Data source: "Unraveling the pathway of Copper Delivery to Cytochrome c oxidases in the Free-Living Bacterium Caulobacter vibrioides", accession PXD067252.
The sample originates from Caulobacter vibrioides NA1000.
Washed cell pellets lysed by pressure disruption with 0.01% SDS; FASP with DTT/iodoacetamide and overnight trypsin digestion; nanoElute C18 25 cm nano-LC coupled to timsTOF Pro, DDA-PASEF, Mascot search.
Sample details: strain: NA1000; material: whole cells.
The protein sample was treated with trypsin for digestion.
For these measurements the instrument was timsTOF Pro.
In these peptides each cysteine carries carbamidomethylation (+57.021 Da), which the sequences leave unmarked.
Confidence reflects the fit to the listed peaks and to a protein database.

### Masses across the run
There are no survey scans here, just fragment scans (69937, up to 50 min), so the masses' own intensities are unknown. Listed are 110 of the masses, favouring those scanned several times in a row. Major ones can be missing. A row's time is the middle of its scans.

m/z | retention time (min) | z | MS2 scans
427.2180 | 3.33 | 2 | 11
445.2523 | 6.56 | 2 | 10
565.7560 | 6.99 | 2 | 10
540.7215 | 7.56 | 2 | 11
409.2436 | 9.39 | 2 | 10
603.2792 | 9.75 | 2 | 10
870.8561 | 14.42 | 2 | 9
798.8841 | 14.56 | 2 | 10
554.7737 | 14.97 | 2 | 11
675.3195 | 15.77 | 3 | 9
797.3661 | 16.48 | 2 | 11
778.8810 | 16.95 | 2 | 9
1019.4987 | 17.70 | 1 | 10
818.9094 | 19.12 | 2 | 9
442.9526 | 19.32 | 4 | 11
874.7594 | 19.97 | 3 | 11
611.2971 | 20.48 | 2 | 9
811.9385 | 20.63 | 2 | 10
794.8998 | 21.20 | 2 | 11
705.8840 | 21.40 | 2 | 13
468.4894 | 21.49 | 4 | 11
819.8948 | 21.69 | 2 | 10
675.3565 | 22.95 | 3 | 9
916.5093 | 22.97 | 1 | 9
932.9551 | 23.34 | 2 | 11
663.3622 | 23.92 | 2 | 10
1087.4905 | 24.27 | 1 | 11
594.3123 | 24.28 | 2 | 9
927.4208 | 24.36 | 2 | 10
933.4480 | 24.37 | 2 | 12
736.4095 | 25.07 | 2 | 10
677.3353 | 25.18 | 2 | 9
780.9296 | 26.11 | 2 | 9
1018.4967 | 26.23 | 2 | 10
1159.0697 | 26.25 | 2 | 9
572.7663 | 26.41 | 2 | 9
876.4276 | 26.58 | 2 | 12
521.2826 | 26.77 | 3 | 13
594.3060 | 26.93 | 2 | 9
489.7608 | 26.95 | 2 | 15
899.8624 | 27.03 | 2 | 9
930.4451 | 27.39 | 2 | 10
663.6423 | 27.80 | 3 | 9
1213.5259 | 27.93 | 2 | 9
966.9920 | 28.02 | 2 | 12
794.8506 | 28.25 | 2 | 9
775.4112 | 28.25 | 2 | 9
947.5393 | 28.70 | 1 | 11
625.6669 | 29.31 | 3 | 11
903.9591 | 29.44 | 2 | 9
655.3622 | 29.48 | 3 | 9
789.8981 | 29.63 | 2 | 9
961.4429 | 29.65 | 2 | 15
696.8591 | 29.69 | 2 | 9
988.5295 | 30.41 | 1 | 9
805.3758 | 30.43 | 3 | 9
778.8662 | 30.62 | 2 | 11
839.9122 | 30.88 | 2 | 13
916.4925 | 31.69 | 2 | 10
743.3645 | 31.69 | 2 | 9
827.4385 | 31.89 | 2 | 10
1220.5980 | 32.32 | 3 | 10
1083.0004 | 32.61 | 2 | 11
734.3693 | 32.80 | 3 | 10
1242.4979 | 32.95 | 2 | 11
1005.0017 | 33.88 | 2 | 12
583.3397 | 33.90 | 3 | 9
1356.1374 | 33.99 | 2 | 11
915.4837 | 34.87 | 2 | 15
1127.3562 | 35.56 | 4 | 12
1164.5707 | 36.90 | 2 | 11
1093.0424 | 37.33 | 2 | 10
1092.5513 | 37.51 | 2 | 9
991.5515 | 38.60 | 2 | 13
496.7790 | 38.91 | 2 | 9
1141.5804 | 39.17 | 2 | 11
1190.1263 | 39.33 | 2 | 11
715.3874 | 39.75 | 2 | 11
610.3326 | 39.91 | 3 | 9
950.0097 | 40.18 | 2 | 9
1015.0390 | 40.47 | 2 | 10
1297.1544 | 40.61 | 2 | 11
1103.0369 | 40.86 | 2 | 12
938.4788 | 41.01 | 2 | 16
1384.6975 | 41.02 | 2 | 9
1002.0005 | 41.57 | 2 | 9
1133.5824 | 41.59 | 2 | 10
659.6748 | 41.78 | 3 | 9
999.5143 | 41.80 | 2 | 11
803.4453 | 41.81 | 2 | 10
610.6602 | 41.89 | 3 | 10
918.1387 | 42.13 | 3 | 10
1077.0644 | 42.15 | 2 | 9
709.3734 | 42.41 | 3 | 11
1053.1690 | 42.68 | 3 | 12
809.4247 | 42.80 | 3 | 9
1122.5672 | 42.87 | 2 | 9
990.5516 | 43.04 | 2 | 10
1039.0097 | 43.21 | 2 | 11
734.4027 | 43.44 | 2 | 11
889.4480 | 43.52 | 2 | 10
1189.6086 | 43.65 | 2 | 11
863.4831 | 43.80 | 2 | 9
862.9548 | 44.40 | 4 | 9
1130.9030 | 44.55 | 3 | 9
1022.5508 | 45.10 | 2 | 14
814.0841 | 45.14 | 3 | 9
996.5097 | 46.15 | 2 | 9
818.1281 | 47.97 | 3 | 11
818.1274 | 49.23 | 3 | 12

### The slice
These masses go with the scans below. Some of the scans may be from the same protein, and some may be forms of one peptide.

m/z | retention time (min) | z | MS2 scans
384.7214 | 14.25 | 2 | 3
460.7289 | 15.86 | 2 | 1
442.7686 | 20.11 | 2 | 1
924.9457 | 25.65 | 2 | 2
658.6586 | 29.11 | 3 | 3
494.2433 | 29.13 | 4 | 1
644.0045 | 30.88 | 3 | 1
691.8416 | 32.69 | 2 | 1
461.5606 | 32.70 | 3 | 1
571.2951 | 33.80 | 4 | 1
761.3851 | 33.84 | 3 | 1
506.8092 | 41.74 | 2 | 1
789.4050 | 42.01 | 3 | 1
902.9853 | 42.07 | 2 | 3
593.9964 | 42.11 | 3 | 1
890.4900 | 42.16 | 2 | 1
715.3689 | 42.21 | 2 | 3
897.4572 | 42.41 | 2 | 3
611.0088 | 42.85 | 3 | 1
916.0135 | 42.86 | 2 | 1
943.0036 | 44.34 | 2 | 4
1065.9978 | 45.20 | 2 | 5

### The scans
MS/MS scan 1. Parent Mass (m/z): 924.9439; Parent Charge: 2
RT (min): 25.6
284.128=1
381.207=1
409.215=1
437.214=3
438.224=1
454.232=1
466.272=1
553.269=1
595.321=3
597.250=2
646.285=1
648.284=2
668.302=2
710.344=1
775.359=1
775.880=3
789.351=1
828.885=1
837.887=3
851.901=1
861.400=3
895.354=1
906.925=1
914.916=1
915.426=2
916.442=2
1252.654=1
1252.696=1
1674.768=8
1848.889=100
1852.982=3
Candidates:
#1 GELHCVGATTLDEYRK	0.90
Source protein: Chaperone protein ClpB (clpB, Q9A9T4)
Assigned peaks:
466.272	y3
595.321	y4
710.344	y5
1252.654	y11
437.214	b4
597.250	b5
851.901	b15 2+
916.442	prec-NH3 2+
1848.889	prec

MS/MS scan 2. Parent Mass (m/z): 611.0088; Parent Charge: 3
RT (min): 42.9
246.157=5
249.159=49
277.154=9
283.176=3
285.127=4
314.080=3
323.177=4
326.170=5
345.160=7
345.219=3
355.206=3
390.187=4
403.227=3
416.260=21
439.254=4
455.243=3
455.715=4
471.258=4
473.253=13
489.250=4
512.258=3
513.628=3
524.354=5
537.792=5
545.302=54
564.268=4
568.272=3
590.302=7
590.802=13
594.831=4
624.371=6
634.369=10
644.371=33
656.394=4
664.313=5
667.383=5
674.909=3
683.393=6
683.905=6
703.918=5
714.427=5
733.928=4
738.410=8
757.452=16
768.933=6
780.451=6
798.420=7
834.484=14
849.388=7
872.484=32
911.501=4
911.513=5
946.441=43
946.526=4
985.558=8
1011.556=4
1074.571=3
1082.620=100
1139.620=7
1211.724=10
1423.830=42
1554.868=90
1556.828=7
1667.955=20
Candidates:
#1 YLMGVGKPIDLVEAVAR	0.99
Source protein: Queuine tRNA-ribosyltransferase (tgt, Q9A7Y1)
Assigned peaks:
246.157	y2
345.219	y3
416.260	y4
545.302	y5
644.371	y6
757.452	y7
872.484	y8
985.558	y9
1082.620	y10
634.369	y12 2+
683.905	y13 2+
1423.830	y14
1554.868	y15
1667.955	y16
834.484	y16 2+
277.154	b2
1074.571	b10
537.792	b10 2+
674.909	y13-H2O 2+
703.918	y14-NH3 2+
768.933	y15-H2O 2+
390.187	b3-H2O
471.258	b9-H2O 2+
249.159	a2
283.176	GKP internal
326.170	PID internal
345.160	MGVG internal
439.254	PIDL internal

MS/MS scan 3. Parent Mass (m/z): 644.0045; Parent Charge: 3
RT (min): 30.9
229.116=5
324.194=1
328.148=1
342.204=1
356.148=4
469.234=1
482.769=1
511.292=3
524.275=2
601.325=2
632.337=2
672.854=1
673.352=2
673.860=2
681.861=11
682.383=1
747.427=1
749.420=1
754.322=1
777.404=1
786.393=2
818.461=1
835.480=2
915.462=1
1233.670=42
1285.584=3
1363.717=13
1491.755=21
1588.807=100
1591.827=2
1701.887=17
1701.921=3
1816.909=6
Candidates:
#1 LDLPEEPTAEAPRPAPAR	0.99
Source protein: Vitamin B12-dependent ribonucleotide reductase (CCNA_01966, A0A0H3C970)
Assigned peaks:
511.292	y5
835.480	y8
482.769	y9 2+
1233.670	y12
681.861	y13 2+
1491.755	y14
1588.807	y15
1701.887	y16
1816.909	y17
229.116	b2
342.204	b3
747.427	y7-NH3
818.461	y8-NH3
672.854	y13-H2O 2+
673.352	y13-NH3 2+
786.393	y15-NH3 2+
324.194	b3-H2O
328.148	EPT internal

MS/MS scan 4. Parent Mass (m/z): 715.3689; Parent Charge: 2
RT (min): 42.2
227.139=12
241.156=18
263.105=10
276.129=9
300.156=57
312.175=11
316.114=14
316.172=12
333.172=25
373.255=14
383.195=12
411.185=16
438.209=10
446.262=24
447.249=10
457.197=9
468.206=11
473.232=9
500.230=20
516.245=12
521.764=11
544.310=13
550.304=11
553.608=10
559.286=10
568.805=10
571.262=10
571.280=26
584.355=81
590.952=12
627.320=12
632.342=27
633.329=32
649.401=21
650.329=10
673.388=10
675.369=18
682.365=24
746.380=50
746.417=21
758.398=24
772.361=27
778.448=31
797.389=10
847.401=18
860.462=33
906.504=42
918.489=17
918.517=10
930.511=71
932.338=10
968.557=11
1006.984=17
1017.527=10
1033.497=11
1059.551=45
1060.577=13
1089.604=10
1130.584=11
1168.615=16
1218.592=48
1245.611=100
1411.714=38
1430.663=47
Candidates:
#1 ALDAEALNWLADK	0.99
Source protein: Chaperone protein ClpB (clpB, Q9A9T4)
Assigned peaks:
333.172	y3
446.262	y4
632.342	y5
746.380	y6
930.511	y8
1059.551	y9
1130.584	y10
1245.611	y11
300.156	b3
500.230	b5
571.280	b6
1168.615	b11
521.764	y9-NH3 2+
316.114	DAE internal

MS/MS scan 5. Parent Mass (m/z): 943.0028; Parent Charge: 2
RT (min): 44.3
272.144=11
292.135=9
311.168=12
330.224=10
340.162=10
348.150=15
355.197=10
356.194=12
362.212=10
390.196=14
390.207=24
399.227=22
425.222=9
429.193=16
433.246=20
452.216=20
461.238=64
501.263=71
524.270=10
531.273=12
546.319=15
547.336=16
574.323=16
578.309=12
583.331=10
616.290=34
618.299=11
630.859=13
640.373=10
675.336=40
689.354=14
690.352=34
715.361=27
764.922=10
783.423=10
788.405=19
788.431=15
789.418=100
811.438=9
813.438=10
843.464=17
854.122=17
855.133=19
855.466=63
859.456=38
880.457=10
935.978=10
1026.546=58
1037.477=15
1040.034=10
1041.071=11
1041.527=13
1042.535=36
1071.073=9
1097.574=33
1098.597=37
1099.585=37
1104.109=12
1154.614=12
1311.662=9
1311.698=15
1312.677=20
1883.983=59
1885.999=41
Candidates:
#1 LFEALDVAPTIVDPADAK	0.99
Source protein: Phospholipid-lipopolysaccharide ABC transporter (CCNA_00307, A0A0H3C504)
Assigned peaks:
501.263	y5
616.290	y6
715.361	y7
1026.546	y10
1097.574	y11
1311.662	y13
390.207	b3
461.238	b4
574.323	b5
689.354	b6
788.431	b7
859.456	b8
362.212	a3
433.246	a4

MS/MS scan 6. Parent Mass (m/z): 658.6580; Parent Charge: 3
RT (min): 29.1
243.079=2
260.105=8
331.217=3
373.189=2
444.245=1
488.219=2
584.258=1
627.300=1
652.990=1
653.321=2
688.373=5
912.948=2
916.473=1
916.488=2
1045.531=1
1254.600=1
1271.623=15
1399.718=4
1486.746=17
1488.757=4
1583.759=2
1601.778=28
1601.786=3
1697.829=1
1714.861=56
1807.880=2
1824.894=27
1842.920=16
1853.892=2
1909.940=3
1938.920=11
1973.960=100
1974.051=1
Candidates:
#1 MQIDSKPEELDEIDRR	0.99
Source protein: Chaperone protein ClpB (clpB, Q9A9T4)
Assigned peaks:
331.217	y2
688.373	y5
916.488	y7
1045.531	y8
1271.623	y10
1399.718	y11
1486.746	y12
1601.778	y13
1714.861	y14
1842.920	y15
260.105	b2
373.189	b3
488.219	b4
1254.600	y10-NH3
1583.759	y13-H2O
1697.829	y14-NH3
1824.894	y15-H2O
912.948	y15-H2O 2+
243.079	b2-NH3
652.990	prec-NH3 3+
1973.960	prec
444.245	IDSK internal
584.258	PEELD internal
653.321	prec-NH3 3+ iso1

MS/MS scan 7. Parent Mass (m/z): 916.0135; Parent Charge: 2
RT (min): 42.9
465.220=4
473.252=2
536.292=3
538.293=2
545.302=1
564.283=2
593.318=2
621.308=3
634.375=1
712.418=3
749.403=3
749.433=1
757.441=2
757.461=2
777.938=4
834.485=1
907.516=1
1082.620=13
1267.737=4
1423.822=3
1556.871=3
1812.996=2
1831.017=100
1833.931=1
Same neutral mass as scan 2, in a different charge state and at about the same time. Recurring here: scan 2's y5, y7, y10, y12 2+, y14 and y16 2+.
Candidates:
#1 YLMGVGKPIDLVEAVAR	0.99
Source protein: Queuine tRNA-ribosyltransferase (tgt, Q9A7Y1)
Assigned peaks:
545.302	y5
757.461	y7
1082.620	y10
1267.737	y12
634.375	y12 2+
1423.822	y14
712.418	y14 2+
777.938	y15 2+
834.485	y16 2+
465.220	b4
564.283	b5
621.308	b6
749.403	b7
536.292	a5
1831.017	prec

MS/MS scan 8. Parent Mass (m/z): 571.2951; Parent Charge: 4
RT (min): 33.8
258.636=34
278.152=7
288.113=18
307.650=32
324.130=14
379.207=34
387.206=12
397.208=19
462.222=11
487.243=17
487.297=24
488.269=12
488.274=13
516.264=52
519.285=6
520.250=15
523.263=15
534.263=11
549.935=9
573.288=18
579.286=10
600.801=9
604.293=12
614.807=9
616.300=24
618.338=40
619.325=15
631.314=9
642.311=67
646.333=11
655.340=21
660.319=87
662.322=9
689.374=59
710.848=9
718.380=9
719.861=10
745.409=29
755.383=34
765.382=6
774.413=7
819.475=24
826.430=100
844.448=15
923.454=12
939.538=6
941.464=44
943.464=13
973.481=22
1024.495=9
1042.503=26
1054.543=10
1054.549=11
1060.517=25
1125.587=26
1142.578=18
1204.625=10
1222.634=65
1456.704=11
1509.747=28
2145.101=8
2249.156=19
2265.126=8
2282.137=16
Candidates:
#1 HALGHGSLAESPAIDHAMLQAR	0.99
Source protein: Vitamin B12-dependent ribonucleotide reductase (CCNA_01966, A0A0H3C970)
Assigned peaks:
487.297	y4
618.338	y5
689.374	y6
826.430	y7
941.464	y8
1054.549	y9
1125.587	y10
1222.634	y11
655.340	y12 2+
719.861	y13 2+
1509.747	y14
755.383	y14 2+
2145.101	y21
379.207	b4
516.264	b5
258.636	b5 2+
573.288	b6
660.319	b7
387.206	b8 2+
844.448	b9
973.481	b10
487.243	b10 2+
1060.517	b11
579.286	b12 2+
614.807	b13 2+
1456.704	b15
923.454	y8-H2O
462.222	y8-H2O 2+
1204.625	y11-H2O
646.333	y12-H2O 2+
710.848	y13-H2O 2+
943.464	y18-H2O 2+
642.311	b7-H2O
1042.503	b11-H2O
488.274	a5
2282.137	prec
324.130	DHA internal
397.208	PAID internal
534.263	PAIDH internal

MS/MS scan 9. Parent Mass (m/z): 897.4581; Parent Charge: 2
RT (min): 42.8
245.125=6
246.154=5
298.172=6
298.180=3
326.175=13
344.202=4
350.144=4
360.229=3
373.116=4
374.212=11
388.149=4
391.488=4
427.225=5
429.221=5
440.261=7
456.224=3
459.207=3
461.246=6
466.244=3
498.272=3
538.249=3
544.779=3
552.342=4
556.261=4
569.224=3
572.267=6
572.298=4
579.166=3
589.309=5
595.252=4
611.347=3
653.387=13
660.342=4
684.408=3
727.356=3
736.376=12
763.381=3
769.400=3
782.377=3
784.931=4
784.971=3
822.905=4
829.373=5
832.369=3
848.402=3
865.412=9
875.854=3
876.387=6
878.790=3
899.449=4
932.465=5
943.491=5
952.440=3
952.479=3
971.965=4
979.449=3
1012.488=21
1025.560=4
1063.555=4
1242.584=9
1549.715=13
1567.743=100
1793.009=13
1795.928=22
Candidates:
#1 LLPDITEFEFQSQAR	0.99
Source protein: Vitamin B12-dependent ribonucleotide reductase (CCNA_01966, A0A0H3C970)
Assigned peaks:
246.154	y2
374.212	y3
461.246	y4
589.309	y5
736.376	y6
865.412	y7
1012.488	y8
1242.584	y10
1567.743	y13
552.342	b5
653.387	b6
848.402	y7-NH3
1549.715	y13-H2O
459.207	DITE internal
556.261	PDITE internal

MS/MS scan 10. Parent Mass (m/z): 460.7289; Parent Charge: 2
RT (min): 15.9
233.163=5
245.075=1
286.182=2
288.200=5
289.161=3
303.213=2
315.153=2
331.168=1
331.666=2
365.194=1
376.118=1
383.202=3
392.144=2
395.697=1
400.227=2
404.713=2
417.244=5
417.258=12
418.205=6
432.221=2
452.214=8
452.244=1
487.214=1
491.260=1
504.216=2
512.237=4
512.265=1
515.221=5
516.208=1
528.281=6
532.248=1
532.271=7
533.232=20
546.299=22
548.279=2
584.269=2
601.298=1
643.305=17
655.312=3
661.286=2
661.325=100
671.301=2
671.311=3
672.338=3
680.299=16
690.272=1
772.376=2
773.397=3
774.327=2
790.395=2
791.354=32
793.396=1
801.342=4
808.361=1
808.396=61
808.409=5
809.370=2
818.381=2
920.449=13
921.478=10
Candidates:
#1 KMEDELR	0.85
Source protein: Chaperone protein ClpB (clpB, Q9A9T4)
Assigned peaks:
288.200	y2
417.244	y3
532.271	y4
661.325	y5
504.216	b4
643.305	y5-H2O
452.214	prec-NH3 2+
920.449	prec
376.118	MED internal

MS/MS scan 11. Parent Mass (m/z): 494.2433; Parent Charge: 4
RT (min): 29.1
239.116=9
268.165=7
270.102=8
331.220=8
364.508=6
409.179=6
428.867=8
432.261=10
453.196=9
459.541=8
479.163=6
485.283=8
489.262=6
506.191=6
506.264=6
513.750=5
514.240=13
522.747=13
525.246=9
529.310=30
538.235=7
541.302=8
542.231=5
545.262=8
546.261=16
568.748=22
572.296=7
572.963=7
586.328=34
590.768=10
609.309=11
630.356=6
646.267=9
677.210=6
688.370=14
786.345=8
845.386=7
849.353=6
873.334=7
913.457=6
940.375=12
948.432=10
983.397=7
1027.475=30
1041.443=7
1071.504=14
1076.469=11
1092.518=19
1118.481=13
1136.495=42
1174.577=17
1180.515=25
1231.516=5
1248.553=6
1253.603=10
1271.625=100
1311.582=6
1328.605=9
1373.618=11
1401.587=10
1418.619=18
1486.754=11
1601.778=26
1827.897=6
The same neutral mass as scan 6, at another charge and at about the same time. Shared peaks include scan 6's y2, y5, y10, y12 and y13.
Candidates:
#1 MQIDSKPEELDEIDRR	0.90
Source protein: Chaperone protein ClpB (clpB, Q9A9T4)
Assigned peaks:
331.220	y2
688.370	y5
1174.577	y9
1271.625	y10
1486.754	y12
1601.778	y13
572.296	y14 3+
1253.603	y10-H2O
913.457	y15-NH3 2+

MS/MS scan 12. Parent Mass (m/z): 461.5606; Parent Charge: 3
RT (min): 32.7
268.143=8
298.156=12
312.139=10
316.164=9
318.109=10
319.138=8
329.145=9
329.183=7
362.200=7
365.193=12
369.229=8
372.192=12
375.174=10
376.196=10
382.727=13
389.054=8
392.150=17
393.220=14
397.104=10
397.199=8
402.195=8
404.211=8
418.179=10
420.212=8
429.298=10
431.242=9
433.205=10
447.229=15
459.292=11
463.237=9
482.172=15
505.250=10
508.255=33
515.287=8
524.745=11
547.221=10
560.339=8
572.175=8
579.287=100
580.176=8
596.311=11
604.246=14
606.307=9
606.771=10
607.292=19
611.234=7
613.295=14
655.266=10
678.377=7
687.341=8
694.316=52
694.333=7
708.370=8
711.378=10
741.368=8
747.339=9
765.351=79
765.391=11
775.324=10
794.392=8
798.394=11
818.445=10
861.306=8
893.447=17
Candidates:
#1 GLFGDKADADAFR	0.99
Source protein: Vitamin B12-dependent ribonucleotide reductase (CCNA_01966, A0A0H3C970)
Assigned peaks:
393.220	y3
508.255	y4
579.287	y5
694.316	y6
765.351	y7
893.447	y8
447.229	y8 2+
376.196	y3-NH3
747.339	y7-H2O
524.745	y10-NH3 2+
433.205	LFGD internal

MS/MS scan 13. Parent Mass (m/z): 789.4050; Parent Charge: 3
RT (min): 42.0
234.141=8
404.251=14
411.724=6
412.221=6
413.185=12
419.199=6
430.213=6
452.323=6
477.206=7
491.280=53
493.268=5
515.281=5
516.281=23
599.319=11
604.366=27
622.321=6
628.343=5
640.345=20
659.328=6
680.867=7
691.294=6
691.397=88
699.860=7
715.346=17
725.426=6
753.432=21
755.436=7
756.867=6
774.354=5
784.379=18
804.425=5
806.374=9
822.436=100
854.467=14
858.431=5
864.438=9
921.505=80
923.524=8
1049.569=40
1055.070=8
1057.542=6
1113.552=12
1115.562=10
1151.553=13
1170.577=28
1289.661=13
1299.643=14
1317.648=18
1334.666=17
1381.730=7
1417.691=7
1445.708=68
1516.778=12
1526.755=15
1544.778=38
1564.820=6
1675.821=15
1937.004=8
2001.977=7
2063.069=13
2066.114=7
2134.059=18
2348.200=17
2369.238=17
Candidates:
#1 WDKPILTDSGGFQVMSLSGISK	0.99
Source protein: Queuine tRNA-ribosyltransferase (tgt, Q9A7Y1)
Assigned peaks:
234.141	y2
404.251	y4
491.280	y5
604.366	y6
691.397	y7
822.436	y8
411.724	y8 2+
921.505	y9
1049.569	y10
756.867	y15 2+
1937.004	y19
430.213	b3
640.345	b5
753.432	b6
854.467	b7
1113.552	b10
1170.577	b11
1317.648	b12
659.328	b12 2+
1445.708	b13
1544.778	b14
1675.821	b15
804.425	y8-H2O
516.281	y10-H2O 2+
413.185	b3-NH3
1299.643	b12-H2O
1526.755	b14-H2O
2001.977	b19-H2O
1289.661	a12
1516.778	a14
452.323	KPIL internal

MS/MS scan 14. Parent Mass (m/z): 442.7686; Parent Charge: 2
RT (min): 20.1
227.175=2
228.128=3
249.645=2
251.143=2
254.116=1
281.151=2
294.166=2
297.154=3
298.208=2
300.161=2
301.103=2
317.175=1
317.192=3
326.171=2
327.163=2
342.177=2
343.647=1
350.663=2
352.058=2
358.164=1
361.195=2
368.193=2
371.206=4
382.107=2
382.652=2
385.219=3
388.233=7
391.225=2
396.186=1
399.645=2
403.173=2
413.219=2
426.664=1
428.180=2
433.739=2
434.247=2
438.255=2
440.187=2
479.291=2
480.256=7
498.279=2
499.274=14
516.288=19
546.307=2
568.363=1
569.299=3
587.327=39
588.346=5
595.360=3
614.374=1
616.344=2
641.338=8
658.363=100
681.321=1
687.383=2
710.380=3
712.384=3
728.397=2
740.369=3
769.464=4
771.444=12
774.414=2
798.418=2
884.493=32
Candidates:
#1 LLAAQAAAR	0.99
Source protein: Vitamin B12-dependent ribonucleotide reductase (CCNA_01966, A0A0H3C970)
Assigned peaks:
317.192	y3
388.233	y4
516.288	y5
587.327	y6
294.166	y6 2+
658.363	y7
771.444	y8
227.175	b2
298.208	b3
300.161	y3-NH3
371.206	y4-NH3
641.338	y7-NH3
479.291	b5-H2O
342.177	AAQA internal
Looks chimeric with: DRIPLDR (2+, m/z 442.75): b3 385.219, b5 595.360, b6 710.380, y6 769.464

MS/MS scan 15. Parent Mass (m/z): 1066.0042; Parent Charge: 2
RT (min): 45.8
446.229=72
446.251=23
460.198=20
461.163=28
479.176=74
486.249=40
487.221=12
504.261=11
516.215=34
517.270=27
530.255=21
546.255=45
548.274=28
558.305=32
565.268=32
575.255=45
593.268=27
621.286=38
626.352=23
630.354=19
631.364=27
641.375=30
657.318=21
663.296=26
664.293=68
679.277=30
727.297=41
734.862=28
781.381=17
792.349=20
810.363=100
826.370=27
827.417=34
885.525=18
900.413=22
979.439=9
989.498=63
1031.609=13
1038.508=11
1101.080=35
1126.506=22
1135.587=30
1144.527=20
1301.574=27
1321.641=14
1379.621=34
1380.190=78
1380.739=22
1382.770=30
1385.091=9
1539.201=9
Candidates:
#1 DFDTLAFADFSAAEIAAAER	0.90
Source protein: Vitamin B12-dependent ribonucleotide reductase (CCNA_01966, A0A0H3C970)
Assigned peaks:
446.229	y4
517.270	y5
630.354	y6
1135.587	y11
1321.641	y13
734.862	y14 2+
479.176	b4
663.296	b6
810.363	b7
1301.574	b12
486.249	y10-NH3 2+
461.163	b4-H2O
792.349	b7-H2O

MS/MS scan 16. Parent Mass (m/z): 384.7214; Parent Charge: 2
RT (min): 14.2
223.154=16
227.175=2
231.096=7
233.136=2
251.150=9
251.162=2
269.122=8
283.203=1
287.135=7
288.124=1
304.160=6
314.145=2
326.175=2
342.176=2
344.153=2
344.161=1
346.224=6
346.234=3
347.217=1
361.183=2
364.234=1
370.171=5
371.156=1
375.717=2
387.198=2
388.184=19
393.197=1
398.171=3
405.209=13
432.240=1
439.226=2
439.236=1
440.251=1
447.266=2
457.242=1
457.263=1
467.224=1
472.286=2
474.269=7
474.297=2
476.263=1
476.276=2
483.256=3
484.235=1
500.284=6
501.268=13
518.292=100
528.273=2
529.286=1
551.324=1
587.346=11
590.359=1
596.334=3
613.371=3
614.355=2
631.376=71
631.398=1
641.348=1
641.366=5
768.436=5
Candidates:
#1 HLIKGSN	0.80
Source protein: Phospholipid-lipopolysaccharide ABC transporter (CCNA_00307, A0A0H3C504), if the peptide is right
Assigned peaks:
405.209	y4
518.292	y5
631.376	y6
251.150	b2
364.234	b3
387.198	y4-H2O
388.184	y4-NH3
500.284	y5-H2O
501.268	y5-NH3
613.371	y6-H2O
614.355	y6-NH3
233.136	b2-H2O
346.224	b3-H2O
223.154	a2
375.717	prec-H2O 2+
768.436	prec
227.175	LI internal

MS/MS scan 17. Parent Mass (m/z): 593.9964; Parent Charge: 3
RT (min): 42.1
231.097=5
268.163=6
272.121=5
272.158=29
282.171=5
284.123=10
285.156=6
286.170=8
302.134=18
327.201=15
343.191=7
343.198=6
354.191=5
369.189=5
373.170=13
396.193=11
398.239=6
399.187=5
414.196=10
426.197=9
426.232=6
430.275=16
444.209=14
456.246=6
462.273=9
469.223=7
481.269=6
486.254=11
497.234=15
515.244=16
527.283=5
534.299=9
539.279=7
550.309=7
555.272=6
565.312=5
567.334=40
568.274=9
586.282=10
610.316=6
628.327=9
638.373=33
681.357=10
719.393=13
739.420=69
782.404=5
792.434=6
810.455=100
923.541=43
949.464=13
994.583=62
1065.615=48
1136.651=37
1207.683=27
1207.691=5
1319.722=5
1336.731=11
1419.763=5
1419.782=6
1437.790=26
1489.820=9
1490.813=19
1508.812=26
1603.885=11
Candidates:
#1 SALATEAAAALATAHALAR	0.99
Source protein: Vitamin B12-dependent ribonucleotide reductase (CCNA_01966, A0A0H3C970)
Assigned peaks:
430.275	y4
567.334	y5
638.373	y6
739.420	y7
810.455	y8
923.541	y9
462.273	y9 2+
994.583	y10
1065.615	y11
1136.651	y12
1207.691	y13
1336.731	y14
1437.790	y15
719.393	y15 2+
1508.812	y16
272.158	b3
343.198	b4
550.309	y5-NH3
1419.763	y15-H2O
1490.813	y16-H2O
1603.885	y17-H2O
426.232	b5-H2O
555.272	b6-H2O
231.097	TE internal
272.121	EAA internal
284.123	ATE-H2O internal
285.156	AAAA internal
302.134	ATE internal
327.201	AAAL internal
373.170	ATEA internal

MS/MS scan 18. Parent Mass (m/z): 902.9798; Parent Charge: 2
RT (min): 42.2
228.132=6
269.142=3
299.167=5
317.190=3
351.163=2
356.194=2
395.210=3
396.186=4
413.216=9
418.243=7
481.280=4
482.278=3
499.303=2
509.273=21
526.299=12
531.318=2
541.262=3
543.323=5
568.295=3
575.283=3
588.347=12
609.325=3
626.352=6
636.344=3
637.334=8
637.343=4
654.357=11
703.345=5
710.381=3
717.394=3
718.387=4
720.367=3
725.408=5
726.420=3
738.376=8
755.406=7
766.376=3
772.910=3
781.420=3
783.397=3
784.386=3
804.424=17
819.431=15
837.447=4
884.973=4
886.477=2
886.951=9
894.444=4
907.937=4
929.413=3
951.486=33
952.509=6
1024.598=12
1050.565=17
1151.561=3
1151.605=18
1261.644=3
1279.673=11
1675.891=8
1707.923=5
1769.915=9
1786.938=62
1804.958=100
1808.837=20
Candidates:
#1 QVANLQTVFSEGLTAAR	0.99
Source protein: Phospholipid-lipopolysaccharide ABC transporter (CCNA_00307, A0A0H3C504)
Assigned peaks:
317.190	y3
418.243	y4
531.318	y5
588.347	y6
717.394	y7
804.424	y8
951.486	y9
1050.565	y10
1151.605	y11
1279.673	y12
228.132	b2
299.167	b3
413.216	b4
526.299	b5
654.357	b6
755.406	b7
1261.644	y12-H2O
395.210	b4-H2O
396.186	b4-NH3
509.273	b5-NH3
636.344	b6-H2O
637.334	b6-NH3
738.376	b7-NH3
837.447	b8-NH3
1804.958	prec
356.194	NLQ internal

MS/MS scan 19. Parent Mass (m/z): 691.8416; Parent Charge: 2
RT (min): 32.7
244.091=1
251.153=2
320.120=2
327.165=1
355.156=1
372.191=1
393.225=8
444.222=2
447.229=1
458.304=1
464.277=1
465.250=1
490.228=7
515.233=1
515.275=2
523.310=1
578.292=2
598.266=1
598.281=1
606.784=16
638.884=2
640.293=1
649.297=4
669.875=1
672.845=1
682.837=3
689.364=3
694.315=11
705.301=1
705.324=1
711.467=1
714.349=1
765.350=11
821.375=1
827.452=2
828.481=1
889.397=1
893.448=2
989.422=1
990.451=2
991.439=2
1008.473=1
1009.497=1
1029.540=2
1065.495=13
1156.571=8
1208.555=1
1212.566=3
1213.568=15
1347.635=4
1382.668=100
The same neutral mass as scan 12, in a different charge state and at about the same time. Recurring here: that scan's y3, y6, y7, y8 and y8 2+.
Candidates:
#1 GLFGDKADADAFR	0.99
Source protein: Vitamin B12-dependent ribonucleotide reductase (CCNA_01966, A0A0H3C970)
Assigned peaks:
393.225	y3
694.315	y6
765.350	y7
893.448	y8
447.229	y8 2+
1008.473	y9
1065.495	y10
1212.566	y11
606.784	y11 2+
490.228	b5
689.364	b7
990.451	b10
1208.555	b12
991.439	y9-NH3
598.266	y11-NH3 2+
682.837	prec-H2O 2+
1382.668	prec

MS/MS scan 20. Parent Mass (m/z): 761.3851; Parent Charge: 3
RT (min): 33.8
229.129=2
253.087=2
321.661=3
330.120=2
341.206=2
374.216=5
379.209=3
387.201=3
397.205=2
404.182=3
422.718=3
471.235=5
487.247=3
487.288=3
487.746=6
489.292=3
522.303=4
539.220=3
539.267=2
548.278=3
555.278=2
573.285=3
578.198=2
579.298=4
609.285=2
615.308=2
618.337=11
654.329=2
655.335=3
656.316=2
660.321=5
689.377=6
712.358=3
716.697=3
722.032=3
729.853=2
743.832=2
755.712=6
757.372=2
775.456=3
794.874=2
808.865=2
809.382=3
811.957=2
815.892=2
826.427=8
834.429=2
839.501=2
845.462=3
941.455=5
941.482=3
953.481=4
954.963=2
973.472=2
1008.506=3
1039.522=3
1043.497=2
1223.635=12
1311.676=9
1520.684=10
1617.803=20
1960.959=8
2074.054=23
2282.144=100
The same neutral mass as scan 8, at another charge and at about the same time. Recurring here: that scan's b10, b10 2+, b12 2+, y5, y6, y7, y8 and y12 2+.
Candidates:
#1 HALGHGSLAESPAIDHAMLQAR	0.99
Source protein: Vitamin B12-dependent ribonucleotide reductase (CCNA_01966, A0A0H3C970)
Assigned peaks:
374.216	y3
618.337	y5
689.377	y6
826.427	y7
941.455	y8
471.235	y8 2+
655.335	y12 2+
1960.959	y19
2074.054	y20
379.209	b4
573.285	b6
660.321	b7
387.201	b8 2+
422.718	b9 2+
973.472	b10
487.247	b10 2+
579.298	b12 2+
954.963	b19 2+
229.129	y2-NH3
555.278	b6-H2O
321.661	b7-H2O 2+
755.712	prec-NH3 3+
2282.144	prec
397.205	PAID internal

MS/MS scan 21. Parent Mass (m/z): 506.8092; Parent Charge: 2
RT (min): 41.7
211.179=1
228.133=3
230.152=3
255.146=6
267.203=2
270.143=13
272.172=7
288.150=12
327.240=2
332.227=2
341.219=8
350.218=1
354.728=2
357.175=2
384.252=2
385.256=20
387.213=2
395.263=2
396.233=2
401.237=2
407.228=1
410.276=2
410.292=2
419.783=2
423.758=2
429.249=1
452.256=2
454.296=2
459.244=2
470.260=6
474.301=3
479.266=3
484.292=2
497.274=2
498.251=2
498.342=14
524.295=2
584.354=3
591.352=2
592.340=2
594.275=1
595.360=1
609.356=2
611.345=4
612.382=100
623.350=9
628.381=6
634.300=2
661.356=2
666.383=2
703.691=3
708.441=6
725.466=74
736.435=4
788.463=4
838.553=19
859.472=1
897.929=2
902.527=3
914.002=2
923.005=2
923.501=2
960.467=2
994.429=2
Candidates:
#1 SSILNLIPR	0.99
Source protein: Phospholipid-lipopolysaccharide ABC transporter (CCNA_00307, A0A0H3C504)
Assigned peaks:
272.172	y2
385.256	y3
498.342	y4
612.382	y5
725.466	y6
838.553	y7
419.783	y7 2+
288.150	b3
401.237	b4
255.146	y2-NH3
595.360	y5-NH3
708.441	y6-NH3
354.728	y6-NH3 2+
454.296	y8-H2O 2+
270.143	b3-H2O
497.274	b5-H2O
498.251	b5-NH3
611.345	b6-NH3
228.133	LN internal
341.219	ILN internal

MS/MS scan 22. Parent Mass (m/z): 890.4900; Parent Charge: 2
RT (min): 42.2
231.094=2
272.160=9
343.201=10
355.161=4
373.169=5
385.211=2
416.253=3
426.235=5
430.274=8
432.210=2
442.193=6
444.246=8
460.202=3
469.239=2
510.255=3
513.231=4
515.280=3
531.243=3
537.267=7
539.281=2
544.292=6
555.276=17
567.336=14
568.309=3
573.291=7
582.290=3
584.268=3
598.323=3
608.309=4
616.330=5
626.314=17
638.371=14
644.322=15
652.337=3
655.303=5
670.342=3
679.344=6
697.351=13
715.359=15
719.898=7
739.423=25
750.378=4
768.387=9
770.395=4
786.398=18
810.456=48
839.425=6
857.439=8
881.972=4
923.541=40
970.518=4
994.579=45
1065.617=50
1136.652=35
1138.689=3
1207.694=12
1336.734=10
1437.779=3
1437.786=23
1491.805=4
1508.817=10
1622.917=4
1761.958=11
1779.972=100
The same neutral mass as scan 17, at another charge and at about the same time. Recurring here: scan 17's y9, y10, y11, y12, y13, y14, y15 and y16.
Candidates:
#1 SALATEAAAALATAHALAR	0.99
Source protein: Vitamin B12-dependent ribonucleotide reductase (CCNA_01966, A0A0H3C970)
Assigned peaks:
430.274	y4
567.336	y5
638.371	y6
739.423	y7
810.456	y8
923.541	y9
994.579	y10
1065.617	y11
1136.652	y12
1207.694	y13
1336.734	y14
1437.779	y15
1508.817	y16
272.160	b3
343.201	b4
444.246	b5
573.291	b6
644.322	b7
715.359	b8
786.398	b9
857.439	b10
970.518	b11
1491.805	y16-NH3
426.235	b5-H2O
555.276	b6-H2O
626.314	b7-H2O
697.351	b8-H2O
768.387	b9-H2O
839.425	b10-H2O
416.253	a5
616.330	a7
881.972	prec-NH3 2+
1779.972	prec
373.169	ATEA internal

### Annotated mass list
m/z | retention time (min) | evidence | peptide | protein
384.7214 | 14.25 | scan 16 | HLIKGSN (uncertain) | Phospholipid-lipopolysaccharide ABC transporter (A0A0H3C504), if the peptide is right
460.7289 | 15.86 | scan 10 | KMEDELR | clpB
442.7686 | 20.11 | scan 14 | LLAAQAAAR | Vitamin B12-dependent ribonucleotide reductase (A0A0H3C970)
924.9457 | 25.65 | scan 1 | GELHCVGATTLDEYRK | clpB
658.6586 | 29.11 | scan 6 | MQIDSKPEELDEIDRR | clpB
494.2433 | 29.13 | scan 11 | MQIDSKPEELDEIDRR | clpB
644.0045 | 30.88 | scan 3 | LDLPEEPTAEAPRPAPAR | Vitamin B12-dependent ribonucleotide reductase (A0A0H3C970)
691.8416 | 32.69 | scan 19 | GLFGDKADADAFR | Vitamin B12-dependent ribonucleotide reductase (A0A0H3C970)
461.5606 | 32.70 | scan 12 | GLFGDKADADAFR | Vitamin B12-dependent ribonucleotide reductase (A0A0H3C970)
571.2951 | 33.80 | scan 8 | HALGHGSLAESPAIDHAMLQAR | Vitamin B12-dependent ribonucleotide reductase (A0A0H3C970)
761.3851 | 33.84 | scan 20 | HALGHGSLAESPAIDHAMLQAR | Vitamin B12-dependent ribonucleotide reductase (A0A0H3C970)
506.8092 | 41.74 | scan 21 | SSILNLIPR | Phospholipid-lipopolysaccharide ABC transporter (A0A0H3C504)
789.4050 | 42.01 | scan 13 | WDKPILTDSGGFQVMSLSGISK | tgt
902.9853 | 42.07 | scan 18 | QVANLQTVFSEGLTAAR | Phospholipid-lipopolysaccharide ABC transporter (A0A0H3C504)
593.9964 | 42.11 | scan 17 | SALATEAAAALATAHALAR | Vitamin B12-dependent ribonucleotide reductase (A0A0H3C970)
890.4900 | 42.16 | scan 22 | SALATEAAAALATAHALAR | Vitamin B12-dependent ribonucleotide reductase (A0A0H3C970)
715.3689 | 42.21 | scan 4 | ALDAEALNWLADK | clpB
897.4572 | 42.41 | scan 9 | LLPDITEFEFQSQAR | Vitamin B12-dependent ribonucleotide reductase (A0A0H3C970)
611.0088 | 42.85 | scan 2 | YLMGVGKPIDLVEAVAR | tgt
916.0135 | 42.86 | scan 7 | YLMGVGKPIDLVEAVAR | tgt
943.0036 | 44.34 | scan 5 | LFEALDVAPTIVDPADAK | Phospholipid-lipopolysaccharide ABC transporter (A0A0H3C504)
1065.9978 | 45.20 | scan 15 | DFDTLAFADFSAAEIAAAER | Vitamin B12-dependent ribonucleotide reductase (A0A0H3C970)

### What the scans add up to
- Scans 1, 4, 6, 10 and 11: 4 peptides of Chaperone protein ClpB (clpB, Q9A9T4). These scans cover residues 306-321, 403-418, 559-565 and 792-804 of its 859 residues.
- Scans 2, 7 and 13: 2 peptides of Queuine tRNA-ribosyltransferase (tgt, Q9A7Y1). These scans cover residues 85-106 and 245-261 of its 371 residues.
- Scans 3, 8, 9, 12, 14, 15, 17, 19, 20 and 22: 7 peptides of Vitamin B12-dependent ribonucleotide reductase (CCNA_01966, A0A0H3C970). These scans cover residues 74-86, 109-123, 133-141, 379-397, 468-489, 538-557 and 648-665 of its 907 residues.
- Scans 5, 18 and 21: 3 peptides of Phospholipid-lipopolysaccharide ABC transporter (CCNA_00307, A0A0H3C504). These scans cover residues 313-329, 331-348 and 397-405 of its 607 residues. Scan 16 may belong here too.